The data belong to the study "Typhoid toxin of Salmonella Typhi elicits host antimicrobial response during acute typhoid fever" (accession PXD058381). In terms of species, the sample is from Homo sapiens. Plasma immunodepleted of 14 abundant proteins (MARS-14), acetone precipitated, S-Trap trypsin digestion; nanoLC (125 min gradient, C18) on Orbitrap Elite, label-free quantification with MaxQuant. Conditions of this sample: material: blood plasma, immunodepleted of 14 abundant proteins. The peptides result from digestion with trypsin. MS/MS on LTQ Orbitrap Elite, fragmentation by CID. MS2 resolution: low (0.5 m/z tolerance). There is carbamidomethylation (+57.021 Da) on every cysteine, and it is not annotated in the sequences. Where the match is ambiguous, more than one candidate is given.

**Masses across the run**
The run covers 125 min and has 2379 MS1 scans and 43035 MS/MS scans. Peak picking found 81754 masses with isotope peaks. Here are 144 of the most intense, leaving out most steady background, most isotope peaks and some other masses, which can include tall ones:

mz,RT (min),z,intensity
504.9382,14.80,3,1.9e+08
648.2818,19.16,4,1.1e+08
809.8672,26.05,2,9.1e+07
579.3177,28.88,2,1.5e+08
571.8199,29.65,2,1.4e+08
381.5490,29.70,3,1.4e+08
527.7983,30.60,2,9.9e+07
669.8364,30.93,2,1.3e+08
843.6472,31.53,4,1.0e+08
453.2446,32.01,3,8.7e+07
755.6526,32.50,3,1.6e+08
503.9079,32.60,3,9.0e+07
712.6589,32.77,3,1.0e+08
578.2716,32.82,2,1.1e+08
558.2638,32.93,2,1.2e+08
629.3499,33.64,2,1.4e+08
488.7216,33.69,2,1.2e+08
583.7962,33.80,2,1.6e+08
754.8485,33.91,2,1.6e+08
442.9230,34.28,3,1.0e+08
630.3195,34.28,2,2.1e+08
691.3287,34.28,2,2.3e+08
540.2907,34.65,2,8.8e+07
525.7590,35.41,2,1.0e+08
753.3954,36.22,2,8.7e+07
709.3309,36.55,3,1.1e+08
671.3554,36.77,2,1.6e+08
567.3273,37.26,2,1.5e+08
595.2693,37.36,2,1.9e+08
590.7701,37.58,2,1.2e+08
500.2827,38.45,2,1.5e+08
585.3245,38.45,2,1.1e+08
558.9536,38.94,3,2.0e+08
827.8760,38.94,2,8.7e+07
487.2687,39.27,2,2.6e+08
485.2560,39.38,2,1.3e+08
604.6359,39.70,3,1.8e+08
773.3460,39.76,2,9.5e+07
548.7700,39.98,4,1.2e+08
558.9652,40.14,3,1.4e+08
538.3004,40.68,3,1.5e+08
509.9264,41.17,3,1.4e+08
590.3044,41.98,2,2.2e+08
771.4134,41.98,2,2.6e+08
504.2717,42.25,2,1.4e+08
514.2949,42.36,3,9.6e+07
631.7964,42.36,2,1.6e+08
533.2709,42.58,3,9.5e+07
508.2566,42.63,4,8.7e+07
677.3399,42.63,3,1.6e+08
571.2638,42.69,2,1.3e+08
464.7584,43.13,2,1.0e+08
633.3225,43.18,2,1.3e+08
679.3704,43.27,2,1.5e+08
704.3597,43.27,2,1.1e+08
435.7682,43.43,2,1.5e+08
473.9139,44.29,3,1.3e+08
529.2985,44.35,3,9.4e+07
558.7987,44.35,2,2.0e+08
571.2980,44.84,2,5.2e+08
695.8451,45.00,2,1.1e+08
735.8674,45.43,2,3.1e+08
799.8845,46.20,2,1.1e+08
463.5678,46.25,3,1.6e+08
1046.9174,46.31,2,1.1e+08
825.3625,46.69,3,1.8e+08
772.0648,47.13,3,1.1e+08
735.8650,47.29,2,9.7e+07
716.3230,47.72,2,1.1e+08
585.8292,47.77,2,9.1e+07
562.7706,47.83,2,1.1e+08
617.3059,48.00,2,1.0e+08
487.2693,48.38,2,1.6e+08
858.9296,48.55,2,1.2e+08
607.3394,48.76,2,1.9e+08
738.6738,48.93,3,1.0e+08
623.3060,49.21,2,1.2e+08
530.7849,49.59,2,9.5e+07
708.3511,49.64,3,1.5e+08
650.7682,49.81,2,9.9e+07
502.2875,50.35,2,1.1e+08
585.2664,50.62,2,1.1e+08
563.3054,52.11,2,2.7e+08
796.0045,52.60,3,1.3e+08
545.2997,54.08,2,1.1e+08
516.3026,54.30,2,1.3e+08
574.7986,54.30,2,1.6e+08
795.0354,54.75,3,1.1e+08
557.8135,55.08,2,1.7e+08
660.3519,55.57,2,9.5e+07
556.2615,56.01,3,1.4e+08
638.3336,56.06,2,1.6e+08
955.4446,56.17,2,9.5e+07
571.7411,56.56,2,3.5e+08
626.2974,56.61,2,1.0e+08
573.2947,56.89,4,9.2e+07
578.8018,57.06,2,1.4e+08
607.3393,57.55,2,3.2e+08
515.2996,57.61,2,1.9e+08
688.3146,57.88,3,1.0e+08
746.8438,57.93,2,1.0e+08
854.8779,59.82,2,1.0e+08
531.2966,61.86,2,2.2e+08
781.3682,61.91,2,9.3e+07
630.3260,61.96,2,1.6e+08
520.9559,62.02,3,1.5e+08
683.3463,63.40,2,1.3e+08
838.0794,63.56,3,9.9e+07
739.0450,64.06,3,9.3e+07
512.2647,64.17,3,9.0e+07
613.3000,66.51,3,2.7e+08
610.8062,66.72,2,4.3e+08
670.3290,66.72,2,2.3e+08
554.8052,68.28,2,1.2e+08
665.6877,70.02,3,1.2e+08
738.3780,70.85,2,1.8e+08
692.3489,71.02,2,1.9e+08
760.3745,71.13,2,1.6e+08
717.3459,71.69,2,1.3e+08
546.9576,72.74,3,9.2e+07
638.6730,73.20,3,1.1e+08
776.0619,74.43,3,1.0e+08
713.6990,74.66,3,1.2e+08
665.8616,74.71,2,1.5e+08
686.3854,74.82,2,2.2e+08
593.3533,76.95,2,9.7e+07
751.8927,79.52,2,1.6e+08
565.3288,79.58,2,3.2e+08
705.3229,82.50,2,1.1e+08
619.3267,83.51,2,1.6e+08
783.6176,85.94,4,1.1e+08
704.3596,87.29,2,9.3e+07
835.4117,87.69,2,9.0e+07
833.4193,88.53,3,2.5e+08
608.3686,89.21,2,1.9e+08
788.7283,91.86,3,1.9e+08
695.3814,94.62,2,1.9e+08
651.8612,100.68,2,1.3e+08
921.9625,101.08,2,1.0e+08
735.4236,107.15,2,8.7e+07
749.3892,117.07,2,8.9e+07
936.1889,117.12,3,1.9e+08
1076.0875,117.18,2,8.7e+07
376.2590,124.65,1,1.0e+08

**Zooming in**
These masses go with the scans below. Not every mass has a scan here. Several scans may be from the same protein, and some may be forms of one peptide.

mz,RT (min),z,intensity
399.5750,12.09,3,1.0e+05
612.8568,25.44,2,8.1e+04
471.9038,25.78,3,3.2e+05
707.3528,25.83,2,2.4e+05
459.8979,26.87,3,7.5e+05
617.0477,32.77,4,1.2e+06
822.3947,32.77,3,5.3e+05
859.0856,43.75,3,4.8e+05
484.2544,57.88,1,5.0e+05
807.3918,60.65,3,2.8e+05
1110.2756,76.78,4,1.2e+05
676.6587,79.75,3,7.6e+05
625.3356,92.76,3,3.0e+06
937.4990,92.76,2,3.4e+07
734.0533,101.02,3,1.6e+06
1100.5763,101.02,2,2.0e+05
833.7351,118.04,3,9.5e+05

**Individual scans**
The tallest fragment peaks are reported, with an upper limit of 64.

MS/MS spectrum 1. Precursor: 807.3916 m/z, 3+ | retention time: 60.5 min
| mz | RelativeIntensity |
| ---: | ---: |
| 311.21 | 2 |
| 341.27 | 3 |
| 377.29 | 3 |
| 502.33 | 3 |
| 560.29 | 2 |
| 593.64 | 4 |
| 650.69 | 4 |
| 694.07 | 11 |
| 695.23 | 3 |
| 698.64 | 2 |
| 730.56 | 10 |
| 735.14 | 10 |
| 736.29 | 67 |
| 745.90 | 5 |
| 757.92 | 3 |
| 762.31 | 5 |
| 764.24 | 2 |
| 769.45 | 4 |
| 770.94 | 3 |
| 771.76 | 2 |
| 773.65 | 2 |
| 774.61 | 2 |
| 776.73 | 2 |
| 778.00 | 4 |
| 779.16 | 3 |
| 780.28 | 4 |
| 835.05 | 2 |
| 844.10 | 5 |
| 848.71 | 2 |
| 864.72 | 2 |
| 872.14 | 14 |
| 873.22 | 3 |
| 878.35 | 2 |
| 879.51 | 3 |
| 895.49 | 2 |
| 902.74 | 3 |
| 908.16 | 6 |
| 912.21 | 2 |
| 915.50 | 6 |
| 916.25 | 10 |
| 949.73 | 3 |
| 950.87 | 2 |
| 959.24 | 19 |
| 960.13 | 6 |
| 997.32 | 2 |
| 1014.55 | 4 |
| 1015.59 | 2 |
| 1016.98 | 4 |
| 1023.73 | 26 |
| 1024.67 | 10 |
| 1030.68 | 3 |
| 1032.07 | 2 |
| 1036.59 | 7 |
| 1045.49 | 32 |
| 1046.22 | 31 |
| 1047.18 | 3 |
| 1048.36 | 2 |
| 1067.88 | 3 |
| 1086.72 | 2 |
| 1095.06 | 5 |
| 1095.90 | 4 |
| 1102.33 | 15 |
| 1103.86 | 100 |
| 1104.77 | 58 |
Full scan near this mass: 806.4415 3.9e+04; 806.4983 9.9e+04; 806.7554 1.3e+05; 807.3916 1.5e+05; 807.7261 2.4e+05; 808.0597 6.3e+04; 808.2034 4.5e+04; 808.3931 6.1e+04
Top candidate: TICESSGIWSNPSPICQKLDK
Chance of being right: 99%
Lower-ranked matches: n/a
From: L-selectin (SELL, P14151)
Peak annotations: 1103.86 [y19²⁺], 736.29 [y19³⁺], 1023.73 [y18²⁺ or b18²⁺], 959.24 [y17²⁺], 872.14 [y15²⁺], 694.07 [y12²⁺], 735.14 [b7], 915.50 [y16²⁺]

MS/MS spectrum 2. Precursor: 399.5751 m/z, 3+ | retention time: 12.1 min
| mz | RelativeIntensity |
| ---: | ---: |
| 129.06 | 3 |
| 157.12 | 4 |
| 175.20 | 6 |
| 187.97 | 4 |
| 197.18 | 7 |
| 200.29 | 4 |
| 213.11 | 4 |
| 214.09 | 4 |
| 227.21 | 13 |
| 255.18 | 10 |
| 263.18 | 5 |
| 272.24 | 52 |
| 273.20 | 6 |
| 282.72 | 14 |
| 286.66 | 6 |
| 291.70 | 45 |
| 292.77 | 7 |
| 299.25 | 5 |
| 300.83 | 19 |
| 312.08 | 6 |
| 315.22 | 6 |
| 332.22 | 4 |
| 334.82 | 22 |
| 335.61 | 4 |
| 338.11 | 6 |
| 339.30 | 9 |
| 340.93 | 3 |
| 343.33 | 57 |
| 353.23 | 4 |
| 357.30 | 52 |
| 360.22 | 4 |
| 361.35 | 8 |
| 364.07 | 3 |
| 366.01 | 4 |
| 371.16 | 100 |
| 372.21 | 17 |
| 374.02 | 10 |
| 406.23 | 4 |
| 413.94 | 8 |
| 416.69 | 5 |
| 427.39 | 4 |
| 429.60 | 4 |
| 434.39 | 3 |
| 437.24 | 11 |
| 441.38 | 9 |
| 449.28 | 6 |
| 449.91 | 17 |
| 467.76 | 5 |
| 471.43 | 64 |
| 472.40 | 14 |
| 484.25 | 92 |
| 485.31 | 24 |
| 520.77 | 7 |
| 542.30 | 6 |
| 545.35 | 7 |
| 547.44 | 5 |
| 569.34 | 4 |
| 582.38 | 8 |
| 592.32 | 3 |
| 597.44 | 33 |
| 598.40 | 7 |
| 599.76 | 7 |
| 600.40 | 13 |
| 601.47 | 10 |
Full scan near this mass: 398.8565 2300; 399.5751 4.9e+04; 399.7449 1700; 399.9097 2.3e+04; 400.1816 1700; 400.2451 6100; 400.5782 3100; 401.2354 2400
Top candidate: RGEKELLVPR
Chance of being right: 99%
Lower-ranked matches: n/a
From: Alpha-1B-glycoprotein (A1BG, P04217)
Peak annotations: 371.16 [y3], 484.25 [y4], 471.43 [b4], 343.33 [b3], 272.24 [y2], 357.30 [b6²⁺], 291.70 [b5-H2O²⁺], 597.44 [y5], 485.31 [y4 13C], 300.83 [b5²⁺], 372.21 [y3 13C], 472.40 [b4 13C], 600.40 [b5], 255.18 [y2-NH3], 582.38 [b5-H2O], 413.94 [b7²⁺], 598.40 [y5 13C], 315.22 [a3], 175.20 [y1], 214.09 [b2]

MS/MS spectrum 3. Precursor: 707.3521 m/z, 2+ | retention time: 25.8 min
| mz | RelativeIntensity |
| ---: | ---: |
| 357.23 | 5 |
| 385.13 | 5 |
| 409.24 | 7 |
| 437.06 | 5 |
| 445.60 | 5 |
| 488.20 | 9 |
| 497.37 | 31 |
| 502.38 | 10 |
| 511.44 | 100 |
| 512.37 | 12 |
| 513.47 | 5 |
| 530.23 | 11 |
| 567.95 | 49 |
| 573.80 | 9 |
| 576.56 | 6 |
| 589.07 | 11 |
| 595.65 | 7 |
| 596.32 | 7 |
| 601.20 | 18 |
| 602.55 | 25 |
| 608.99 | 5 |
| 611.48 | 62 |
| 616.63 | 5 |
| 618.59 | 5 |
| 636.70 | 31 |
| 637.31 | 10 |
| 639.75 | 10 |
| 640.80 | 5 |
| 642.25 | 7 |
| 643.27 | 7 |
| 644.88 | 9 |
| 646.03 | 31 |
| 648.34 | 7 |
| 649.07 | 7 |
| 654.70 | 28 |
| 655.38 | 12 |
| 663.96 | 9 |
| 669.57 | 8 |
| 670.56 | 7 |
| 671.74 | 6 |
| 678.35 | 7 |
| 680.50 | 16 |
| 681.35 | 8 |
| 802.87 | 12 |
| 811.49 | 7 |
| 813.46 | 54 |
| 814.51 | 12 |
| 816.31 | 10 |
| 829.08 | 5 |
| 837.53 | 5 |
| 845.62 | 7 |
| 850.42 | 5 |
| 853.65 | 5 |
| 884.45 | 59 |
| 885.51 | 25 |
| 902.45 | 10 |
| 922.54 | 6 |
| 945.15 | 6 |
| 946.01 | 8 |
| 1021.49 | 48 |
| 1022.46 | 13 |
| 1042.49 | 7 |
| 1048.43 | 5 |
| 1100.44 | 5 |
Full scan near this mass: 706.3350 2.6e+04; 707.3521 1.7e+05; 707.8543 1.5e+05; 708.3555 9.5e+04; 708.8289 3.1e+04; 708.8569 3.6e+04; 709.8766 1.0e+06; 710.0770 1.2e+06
Top candidate: RLLEGEDAHLSSS
Chance of being right: 99%
Lower-ranked matches: n/a
From: Keratin, type I cytoskeletal 14 (KRT14, P02533) (or a close relative), a common contaminant
Peak annotations: 511.44 [b9²⁺], 611.48 [b11²⁺], 884.45 [b8], 813.46 [b7], 567.95 [b10²⁺], 1021.49 [b9], 885.51 [b8 13C], 601.20 [y6], 1022.46 [b9 13C], 814.51 [b7 13C], 530.23 [y5], 902.45 [y9]

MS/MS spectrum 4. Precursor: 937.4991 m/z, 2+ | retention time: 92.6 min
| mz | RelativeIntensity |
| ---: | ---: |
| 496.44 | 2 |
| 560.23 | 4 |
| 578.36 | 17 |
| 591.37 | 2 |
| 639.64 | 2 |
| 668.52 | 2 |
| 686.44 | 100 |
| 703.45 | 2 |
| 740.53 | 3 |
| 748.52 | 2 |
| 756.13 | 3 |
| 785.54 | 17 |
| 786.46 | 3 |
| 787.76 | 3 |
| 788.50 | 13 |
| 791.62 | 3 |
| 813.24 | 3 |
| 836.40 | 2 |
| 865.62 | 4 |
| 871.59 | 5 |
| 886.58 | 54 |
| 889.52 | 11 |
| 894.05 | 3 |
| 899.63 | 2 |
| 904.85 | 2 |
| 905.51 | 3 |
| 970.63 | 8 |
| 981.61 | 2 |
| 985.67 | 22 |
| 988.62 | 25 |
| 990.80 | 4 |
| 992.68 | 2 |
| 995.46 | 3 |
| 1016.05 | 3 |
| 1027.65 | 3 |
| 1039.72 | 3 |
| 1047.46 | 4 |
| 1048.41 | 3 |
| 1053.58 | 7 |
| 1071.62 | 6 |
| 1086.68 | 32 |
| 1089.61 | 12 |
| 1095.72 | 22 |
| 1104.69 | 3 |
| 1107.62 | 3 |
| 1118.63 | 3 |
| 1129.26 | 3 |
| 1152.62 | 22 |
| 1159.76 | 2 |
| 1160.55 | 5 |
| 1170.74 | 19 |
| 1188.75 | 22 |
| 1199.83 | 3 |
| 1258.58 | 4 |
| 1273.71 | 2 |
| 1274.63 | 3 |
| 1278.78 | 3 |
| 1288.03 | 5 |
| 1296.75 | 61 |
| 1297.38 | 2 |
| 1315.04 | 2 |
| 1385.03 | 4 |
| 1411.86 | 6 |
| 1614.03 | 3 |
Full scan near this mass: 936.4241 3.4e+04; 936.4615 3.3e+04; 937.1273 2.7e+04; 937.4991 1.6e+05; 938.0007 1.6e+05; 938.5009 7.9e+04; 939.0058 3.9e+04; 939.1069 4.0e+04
Top candidate: LFDSDPITVTVPVEVSR
Chance of being right: 99%
Lower-ranked matches: n/a
From: Clusterin (CLU, P10909)
Peak annotations: 686.44 [y6], 1296.75 [y12], 886.58 [y8], 1086.68 [y10], 988.62 [b9], 985.67 [y9], 1188.75 [b11], 1170.74 [b11-H2O], 578.36 [b5], 785.54 [y7], 788.50 [b7], 1089.61 [b10], 889.52 [b8], 970.63 [b9-H2O], 1071.62 [b10-H2O], 1411.86 [y13], 871.59 [b8-H2O], 560.23 [b5-H2O], 1278.78 [y12-H2O], 1614.03 [y15], 1199.83 [y11], 786.46 [y7 13C], 668.52 [y6-H2O]

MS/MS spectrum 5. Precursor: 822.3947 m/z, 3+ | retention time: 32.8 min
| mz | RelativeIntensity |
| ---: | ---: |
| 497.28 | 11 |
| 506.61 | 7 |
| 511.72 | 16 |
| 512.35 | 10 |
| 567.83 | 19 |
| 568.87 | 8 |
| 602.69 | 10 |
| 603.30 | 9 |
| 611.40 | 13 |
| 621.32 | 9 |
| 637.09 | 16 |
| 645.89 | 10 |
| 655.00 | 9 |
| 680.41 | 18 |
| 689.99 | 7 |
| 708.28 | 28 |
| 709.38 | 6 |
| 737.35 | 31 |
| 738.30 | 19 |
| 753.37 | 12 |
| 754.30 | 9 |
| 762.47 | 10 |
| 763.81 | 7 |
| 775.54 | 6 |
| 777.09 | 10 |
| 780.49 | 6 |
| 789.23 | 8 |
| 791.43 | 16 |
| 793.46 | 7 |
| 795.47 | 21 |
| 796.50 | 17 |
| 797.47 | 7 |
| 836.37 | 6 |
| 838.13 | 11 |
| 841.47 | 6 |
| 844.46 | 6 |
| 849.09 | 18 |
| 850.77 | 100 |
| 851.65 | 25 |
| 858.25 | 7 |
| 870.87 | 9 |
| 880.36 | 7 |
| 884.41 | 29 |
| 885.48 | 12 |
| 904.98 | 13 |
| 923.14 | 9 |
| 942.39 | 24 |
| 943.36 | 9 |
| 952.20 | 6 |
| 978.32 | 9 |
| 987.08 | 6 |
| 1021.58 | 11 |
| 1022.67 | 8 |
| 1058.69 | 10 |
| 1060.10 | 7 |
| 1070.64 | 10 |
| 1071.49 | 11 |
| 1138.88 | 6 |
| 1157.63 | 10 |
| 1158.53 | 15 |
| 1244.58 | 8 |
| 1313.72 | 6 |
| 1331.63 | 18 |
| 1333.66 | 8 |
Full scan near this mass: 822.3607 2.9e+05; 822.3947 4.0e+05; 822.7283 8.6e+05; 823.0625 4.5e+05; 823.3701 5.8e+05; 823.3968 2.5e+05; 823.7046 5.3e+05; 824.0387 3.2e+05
Relative to scan 3, the neutral mass is about 1051.47 Da heavier. Shared peaks include scan 3's b9, b10²⁺ and b11²⁺.
Top candidate: RLLEGEDAHLSSSQFSSGSQSSR
Chance of being right: 99%
Lower-ranked matches: n/a
From: Keratin, type I cytoskeletal 14 (KRT14, P02533) (or a close relative), a common contaminant
Peak annotations: 884.41 [b8 or y17²⁺], 708.28 [y7], 942.39 [y9], 795.47 [y8 or b7-H2O], 567.83 [b10²⁺], 1331.63 [y13], 680.41 [b6-H2O], 791.43 [y15²⁺], 611.40 [b11²⁺], 753.37 [b14-H2O²⁺], 1021.58 [b9], 762.47 [b14²⁺], 512.35 [b4], 1070.64 [y10], 1157.63 [y11], 621.32 [y6], 603.30 [y6-H2O], 923.14 [b17²⁺], 655.00 [b12²⁺], 943.36 [y9 13C], 1244.58 [y12], 1022.67 [b9 13C], 836.37 [b15²⁺], 709.38 [y7 13C]

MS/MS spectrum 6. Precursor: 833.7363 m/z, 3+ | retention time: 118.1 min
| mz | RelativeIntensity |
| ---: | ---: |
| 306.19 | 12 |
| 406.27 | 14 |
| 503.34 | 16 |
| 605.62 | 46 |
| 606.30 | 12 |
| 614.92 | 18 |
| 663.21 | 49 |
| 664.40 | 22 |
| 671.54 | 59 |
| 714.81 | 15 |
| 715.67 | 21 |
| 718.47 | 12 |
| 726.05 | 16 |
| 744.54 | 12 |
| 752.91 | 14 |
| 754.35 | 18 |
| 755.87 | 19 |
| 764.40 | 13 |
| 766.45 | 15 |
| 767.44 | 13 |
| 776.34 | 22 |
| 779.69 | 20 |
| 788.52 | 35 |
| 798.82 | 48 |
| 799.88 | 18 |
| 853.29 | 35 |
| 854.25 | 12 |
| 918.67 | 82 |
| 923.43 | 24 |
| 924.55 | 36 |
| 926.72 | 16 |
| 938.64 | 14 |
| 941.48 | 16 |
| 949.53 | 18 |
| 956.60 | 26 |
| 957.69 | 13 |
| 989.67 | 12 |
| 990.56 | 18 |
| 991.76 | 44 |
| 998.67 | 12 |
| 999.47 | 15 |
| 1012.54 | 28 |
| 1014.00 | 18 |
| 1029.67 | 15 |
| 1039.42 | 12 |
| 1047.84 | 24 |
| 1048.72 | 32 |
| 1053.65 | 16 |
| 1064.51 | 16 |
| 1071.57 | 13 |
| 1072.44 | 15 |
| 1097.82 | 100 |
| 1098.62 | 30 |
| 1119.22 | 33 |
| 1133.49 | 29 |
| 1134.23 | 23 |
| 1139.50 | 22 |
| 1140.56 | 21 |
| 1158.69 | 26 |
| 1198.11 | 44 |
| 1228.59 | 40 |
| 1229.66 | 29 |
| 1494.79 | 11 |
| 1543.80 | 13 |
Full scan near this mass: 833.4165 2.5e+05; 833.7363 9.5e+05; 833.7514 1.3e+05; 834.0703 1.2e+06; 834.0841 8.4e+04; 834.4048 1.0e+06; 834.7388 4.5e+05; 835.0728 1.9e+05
Top candidate: (fo)-SWVPHTFESELSDPVELLVAES
Chance of being right: 25%
Lower-ranked matches: S(fo)WVPHTFESELSDPVELLVAES (10%)
From: Alpha-1B-glycoprotein (A1BG, P04217), if the peptide is right
Peak annotations under the best match: 1097.82 [b19²⁺], 671.54 [b11²⁺], 991.76 [b17²⁺], 1228.59 [b10], 1133.49 [b20²⁺], 1229.66 [b10 13C], 1012.54 [b8], 956.60 [y9], 1158.69 [y11], 614.92 [b10²⁺], 1053.65 [y10-H2O], 714.81 [b12²⁺], 938.64 [y9-H2O], 1543.80 [b13], 1071.57 [y10], 957.69 [y9 13C], 306.19 [y3], 718.47 [b6-H2O]

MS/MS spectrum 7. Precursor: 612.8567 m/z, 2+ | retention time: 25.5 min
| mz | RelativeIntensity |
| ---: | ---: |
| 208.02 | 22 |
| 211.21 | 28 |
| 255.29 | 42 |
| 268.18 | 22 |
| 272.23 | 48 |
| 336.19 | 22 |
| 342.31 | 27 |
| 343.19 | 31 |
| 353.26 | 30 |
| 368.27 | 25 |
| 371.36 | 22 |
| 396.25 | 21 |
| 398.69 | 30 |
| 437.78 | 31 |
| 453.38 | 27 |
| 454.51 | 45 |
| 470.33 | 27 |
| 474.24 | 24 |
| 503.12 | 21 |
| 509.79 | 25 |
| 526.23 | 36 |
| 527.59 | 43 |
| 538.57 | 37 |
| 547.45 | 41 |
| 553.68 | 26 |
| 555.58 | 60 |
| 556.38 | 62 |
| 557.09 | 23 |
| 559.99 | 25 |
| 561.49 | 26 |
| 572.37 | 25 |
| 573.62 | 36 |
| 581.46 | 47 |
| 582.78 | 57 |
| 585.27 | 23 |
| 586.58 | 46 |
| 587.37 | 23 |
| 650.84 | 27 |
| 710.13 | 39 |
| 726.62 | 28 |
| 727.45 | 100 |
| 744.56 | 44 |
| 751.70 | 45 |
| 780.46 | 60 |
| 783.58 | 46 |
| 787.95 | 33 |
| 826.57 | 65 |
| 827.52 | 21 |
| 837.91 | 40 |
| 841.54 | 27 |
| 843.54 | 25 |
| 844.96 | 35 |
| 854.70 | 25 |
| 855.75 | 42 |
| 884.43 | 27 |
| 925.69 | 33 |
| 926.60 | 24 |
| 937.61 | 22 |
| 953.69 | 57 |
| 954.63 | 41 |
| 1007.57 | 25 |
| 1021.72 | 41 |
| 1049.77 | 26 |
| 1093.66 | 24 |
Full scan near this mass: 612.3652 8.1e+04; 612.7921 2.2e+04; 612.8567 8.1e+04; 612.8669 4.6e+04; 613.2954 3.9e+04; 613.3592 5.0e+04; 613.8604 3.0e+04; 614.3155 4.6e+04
Top candidate: not identified

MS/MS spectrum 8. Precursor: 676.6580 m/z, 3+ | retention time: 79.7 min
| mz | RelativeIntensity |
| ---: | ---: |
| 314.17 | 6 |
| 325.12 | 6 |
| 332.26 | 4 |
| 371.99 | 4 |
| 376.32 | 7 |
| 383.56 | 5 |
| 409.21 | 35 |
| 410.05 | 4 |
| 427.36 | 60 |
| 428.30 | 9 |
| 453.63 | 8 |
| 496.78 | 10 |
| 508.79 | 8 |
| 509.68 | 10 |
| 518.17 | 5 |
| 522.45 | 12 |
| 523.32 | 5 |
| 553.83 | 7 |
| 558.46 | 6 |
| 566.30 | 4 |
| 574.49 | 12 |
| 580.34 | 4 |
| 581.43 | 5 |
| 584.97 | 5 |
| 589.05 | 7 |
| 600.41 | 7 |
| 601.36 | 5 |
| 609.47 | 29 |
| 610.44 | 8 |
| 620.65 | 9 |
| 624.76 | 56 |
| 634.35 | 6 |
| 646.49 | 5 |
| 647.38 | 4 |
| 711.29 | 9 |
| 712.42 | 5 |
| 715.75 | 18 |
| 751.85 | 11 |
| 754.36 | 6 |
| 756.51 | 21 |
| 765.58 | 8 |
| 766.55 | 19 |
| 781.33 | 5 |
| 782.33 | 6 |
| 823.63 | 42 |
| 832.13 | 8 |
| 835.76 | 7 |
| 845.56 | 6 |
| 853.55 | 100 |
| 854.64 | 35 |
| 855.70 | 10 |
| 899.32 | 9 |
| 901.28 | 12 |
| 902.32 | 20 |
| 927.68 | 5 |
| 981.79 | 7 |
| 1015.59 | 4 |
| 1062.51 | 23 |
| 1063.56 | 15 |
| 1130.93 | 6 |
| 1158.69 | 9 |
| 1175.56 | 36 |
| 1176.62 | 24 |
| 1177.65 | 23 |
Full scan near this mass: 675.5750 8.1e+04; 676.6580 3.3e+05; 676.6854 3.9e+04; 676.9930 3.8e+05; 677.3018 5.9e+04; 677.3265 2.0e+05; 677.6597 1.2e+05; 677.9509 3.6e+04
Top candidate: (fo)-EPQDTYHYLPFSLPHR
Chance of being right: 70%
Lower-ranked matches: n/a
From: Clusterin (CLU, P10909), if the peptide is right
Peak annotations: 853.55 [y7], 427.36 [y7²⁺], 624.76 [y15³⁺], 823.63 [y13²⁺], 1175.56 [b9], 854.64 [y7 13C], 409.21 [y3], 609.47 [y5], 1176.62 [b9 13C], 1062.51 [b8], 756.51 [y6], 715.75 [y11²⁺], 1063.56 [b8 13C], 522.45 [y4], 899.32 [b7], 610.44 [y5 13C], 523.32 [y4 13C], 410.05 [y3 13C]

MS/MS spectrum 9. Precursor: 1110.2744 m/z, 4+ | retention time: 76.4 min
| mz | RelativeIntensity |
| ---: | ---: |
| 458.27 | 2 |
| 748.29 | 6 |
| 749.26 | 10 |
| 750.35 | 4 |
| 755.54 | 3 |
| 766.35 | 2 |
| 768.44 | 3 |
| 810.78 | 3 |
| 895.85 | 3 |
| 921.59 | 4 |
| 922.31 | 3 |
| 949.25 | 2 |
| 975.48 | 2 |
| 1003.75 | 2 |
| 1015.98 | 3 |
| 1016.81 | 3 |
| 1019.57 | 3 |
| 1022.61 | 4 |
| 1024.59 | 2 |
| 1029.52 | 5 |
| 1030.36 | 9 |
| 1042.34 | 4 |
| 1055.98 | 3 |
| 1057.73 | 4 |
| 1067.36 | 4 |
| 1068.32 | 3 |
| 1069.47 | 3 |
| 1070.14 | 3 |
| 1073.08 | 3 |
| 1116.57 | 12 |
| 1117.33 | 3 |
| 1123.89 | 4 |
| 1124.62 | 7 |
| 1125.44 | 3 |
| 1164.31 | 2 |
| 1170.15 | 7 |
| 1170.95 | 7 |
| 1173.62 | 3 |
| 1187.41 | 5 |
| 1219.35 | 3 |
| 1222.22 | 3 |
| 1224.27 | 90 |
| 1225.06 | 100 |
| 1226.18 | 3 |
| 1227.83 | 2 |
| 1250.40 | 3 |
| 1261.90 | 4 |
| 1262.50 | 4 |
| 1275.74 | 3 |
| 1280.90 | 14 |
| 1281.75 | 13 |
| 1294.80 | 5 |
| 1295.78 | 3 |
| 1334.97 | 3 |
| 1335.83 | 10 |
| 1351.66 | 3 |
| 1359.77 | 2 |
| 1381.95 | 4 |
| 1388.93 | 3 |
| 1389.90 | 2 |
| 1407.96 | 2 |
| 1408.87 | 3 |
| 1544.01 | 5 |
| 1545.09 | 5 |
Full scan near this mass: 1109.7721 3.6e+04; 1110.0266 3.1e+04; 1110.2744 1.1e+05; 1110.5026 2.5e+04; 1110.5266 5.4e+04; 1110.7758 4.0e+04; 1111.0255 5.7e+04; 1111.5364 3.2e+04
Top candidate: no peptide assigned

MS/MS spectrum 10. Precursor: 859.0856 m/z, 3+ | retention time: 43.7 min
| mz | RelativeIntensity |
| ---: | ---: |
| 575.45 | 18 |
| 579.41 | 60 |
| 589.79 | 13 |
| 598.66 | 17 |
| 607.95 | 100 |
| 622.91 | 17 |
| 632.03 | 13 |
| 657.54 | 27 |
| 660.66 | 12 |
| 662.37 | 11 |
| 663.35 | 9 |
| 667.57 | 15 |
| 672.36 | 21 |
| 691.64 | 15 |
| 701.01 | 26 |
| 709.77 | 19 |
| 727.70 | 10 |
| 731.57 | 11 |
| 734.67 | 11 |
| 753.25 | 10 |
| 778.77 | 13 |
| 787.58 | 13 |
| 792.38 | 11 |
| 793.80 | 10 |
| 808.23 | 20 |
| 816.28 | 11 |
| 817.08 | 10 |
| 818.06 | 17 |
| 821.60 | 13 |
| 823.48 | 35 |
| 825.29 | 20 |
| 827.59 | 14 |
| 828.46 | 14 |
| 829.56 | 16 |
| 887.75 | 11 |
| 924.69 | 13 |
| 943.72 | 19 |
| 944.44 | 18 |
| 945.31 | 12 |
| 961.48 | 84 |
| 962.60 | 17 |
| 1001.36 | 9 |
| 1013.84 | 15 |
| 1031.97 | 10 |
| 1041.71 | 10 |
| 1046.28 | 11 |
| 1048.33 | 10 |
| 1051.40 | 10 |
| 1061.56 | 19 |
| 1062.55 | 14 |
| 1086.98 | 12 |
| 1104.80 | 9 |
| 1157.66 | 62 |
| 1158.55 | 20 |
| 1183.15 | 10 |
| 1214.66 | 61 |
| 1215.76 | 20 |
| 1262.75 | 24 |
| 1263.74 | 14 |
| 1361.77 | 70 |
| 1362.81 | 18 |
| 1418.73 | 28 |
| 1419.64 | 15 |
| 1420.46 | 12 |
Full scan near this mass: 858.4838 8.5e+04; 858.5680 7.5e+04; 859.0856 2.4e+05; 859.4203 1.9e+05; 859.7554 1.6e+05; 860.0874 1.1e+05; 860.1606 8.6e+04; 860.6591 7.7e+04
Top candidate: AGSPTAPVHDESLVGPVDPSSGQQSR
Chance of being right: 90%
Lower-ranked matches: n/a
From: Receptor-type tyrosine-protein phosphatase eta (PTPRJ, Q12913)
Peak annotations: 607.95 [y12²⁺], 961.48 [y9], 1361.77 [b14], 1157.66 [y11], 1214.66 [y12], 579.41 [y11²⁺], 1418.73 [b15], 657.54 [y13²⁺], 1262.75 [b13], 808.23 [b17²⁺], 1215.76 [y12 13C], 1158.55 [y11 13C], 1362.81 [b14 13C], 575.45 [y5 or b12²⁺], 962.60 [y9 13C], 622.91 [b13-H2O²⁺], 1419.64 [b15 13C], 1263.74 [b13 13C], 632.03 [b13²⁺], 1046.28 [y20²⁺], 662.37 [y6], 1001.36 [b21²⁺]

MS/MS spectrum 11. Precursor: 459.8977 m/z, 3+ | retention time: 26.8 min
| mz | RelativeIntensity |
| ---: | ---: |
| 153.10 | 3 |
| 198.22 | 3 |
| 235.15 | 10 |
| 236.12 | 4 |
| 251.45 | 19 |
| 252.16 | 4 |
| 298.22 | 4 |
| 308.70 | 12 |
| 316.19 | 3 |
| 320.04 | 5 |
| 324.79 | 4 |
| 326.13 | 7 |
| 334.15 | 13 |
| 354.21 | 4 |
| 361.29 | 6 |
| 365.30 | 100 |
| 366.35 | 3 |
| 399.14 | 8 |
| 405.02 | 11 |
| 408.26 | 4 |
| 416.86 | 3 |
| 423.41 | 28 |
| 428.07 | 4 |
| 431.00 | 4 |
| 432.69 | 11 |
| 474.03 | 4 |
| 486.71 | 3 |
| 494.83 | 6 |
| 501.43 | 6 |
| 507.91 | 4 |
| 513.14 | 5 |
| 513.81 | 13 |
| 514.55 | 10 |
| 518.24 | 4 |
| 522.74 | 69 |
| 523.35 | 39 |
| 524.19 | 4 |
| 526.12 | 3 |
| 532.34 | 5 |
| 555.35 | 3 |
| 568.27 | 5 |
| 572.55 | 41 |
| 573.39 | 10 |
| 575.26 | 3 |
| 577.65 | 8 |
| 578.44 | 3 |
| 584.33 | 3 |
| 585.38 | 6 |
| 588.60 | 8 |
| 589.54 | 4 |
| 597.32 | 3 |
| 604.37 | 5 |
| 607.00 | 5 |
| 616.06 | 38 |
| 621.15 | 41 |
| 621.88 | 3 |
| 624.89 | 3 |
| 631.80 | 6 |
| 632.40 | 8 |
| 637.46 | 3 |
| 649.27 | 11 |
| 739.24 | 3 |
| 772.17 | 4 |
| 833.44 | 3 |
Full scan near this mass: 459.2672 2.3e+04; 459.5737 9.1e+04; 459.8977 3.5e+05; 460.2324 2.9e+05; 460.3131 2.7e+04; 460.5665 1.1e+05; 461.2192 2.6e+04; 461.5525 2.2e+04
Top candidate: none found

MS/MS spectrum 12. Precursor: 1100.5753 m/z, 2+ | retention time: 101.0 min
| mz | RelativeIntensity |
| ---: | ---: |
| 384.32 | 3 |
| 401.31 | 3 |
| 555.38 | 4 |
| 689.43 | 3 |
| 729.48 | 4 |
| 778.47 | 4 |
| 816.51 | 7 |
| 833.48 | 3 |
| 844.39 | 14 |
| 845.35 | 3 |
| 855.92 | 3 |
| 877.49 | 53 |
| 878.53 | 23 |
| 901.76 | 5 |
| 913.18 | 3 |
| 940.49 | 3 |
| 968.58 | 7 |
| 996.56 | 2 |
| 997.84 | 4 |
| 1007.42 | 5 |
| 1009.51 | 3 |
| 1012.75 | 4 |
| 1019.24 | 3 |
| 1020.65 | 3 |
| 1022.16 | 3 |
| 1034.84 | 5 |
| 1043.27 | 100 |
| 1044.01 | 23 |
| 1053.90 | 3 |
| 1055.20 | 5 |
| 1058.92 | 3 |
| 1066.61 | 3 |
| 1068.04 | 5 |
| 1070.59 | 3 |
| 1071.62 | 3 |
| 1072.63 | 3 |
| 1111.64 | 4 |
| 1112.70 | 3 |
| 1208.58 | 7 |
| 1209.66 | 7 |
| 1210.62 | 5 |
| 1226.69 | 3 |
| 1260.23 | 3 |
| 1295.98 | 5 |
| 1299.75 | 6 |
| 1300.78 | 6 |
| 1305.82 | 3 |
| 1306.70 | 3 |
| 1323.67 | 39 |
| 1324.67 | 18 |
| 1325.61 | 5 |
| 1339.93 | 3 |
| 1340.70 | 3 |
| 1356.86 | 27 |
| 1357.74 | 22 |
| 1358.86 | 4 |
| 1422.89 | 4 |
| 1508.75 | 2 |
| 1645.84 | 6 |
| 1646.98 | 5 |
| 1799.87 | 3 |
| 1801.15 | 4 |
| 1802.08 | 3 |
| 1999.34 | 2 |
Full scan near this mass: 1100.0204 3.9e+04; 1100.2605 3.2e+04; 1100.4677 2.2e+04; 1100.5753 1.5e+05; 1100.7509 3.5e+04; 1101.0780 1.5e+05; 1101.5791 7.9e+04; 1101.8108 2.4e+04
Top candidate: DAVLRCEGPIPDVTFELLR
Chance of being right: 99%
Lower-ranked matches: n/a
From: Alpha-1B-glycoprotein (A1BG, P04217)
Peak annotations: 1043.27 [y18²⁺], 877.49 [y7], 1323.67 [b12], 1356.86 [y12], 878.53 [y7 13C], 1357.74 [y12 13C], 1324.67 [b12 13C], 844.39 [b7], 816.51 [a7], 1208.58 [b11], 1299.75 [y11], 1645.84 [y14], 1300.78 [y11 13C], 1646.98 [y14 13C], 1111.64 [b10], 555.38 [b5], 778.47 [y6], 401.31 [y3], 845.35 [b7 13C], 384.32 [y3-NH3], 1306.70 [b12-NH3], 1112.70 [b10 13C], 1799.87 [b16]

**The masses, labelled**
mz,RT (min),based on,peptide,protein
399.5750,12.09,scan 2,RGEKELLVPR,A1BG
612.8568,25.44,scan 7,no label,-
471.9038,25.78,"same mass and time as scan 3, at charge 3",RLLEGEDAHLSSS,"KRT14 (or a close relative), a contaminant"
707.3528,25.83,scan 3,RLLEGEDAHLSSS,"KRT14 (or a close relative), a contaminant"
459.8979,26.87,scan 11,no label,-
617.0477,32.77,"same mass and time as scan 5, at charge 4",RLLEGEDAHLSSSQFSSGSQSSR,"KRT14 (or a close relative), a contaminant"
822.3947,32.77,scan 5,RLLEGEDAHLSSSQFSSGSQSSR,"KRT14 (or a close relative), a contaminant"
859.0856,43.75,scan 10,AGSPTAPVHDESLVGPVDPSSGQQSR,PTPRJ
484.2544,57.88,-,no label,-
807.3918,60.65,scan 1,TICESSGIWSNPSPICQKLDK,SELL
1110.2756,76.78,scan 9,no label,-
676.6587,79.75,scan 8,(fo)-EPQDTYHYLPFSLPHR (uncertain),"CLU, if the peptide is right"
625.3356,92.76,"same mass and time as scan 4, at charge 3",LFDSDPITVTVPVEVSR,CLU
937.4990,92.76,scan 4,LFDSDPITVTVPVEVSR,CLU
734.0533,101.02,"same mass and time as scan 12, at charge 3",DAVLRCEGPIPDVTFELLR,A1BG
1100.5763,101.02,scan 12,DAVLRCEGPIPDVTFELLR,A1BG
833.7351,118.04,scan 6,(fo)-SWVPHTFESELSDPVELLVAES (only a guess),"A1BG, if the peptide is right"

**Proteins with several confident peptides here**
- Scans 2 and 12: 2 peptides of Alpha-1B-glycoprotein (A1BG, P04217). These scans cover residues 245-254 and 418-436 of its 495 residues. Scan 6 may belong here too.
- Scans 3 and 5: 2 peptides of Keratin, type I cytoskeletal 14 (KRT14, P02533), a common contaminant. These scans cover residues 417-439 of its 472 residues.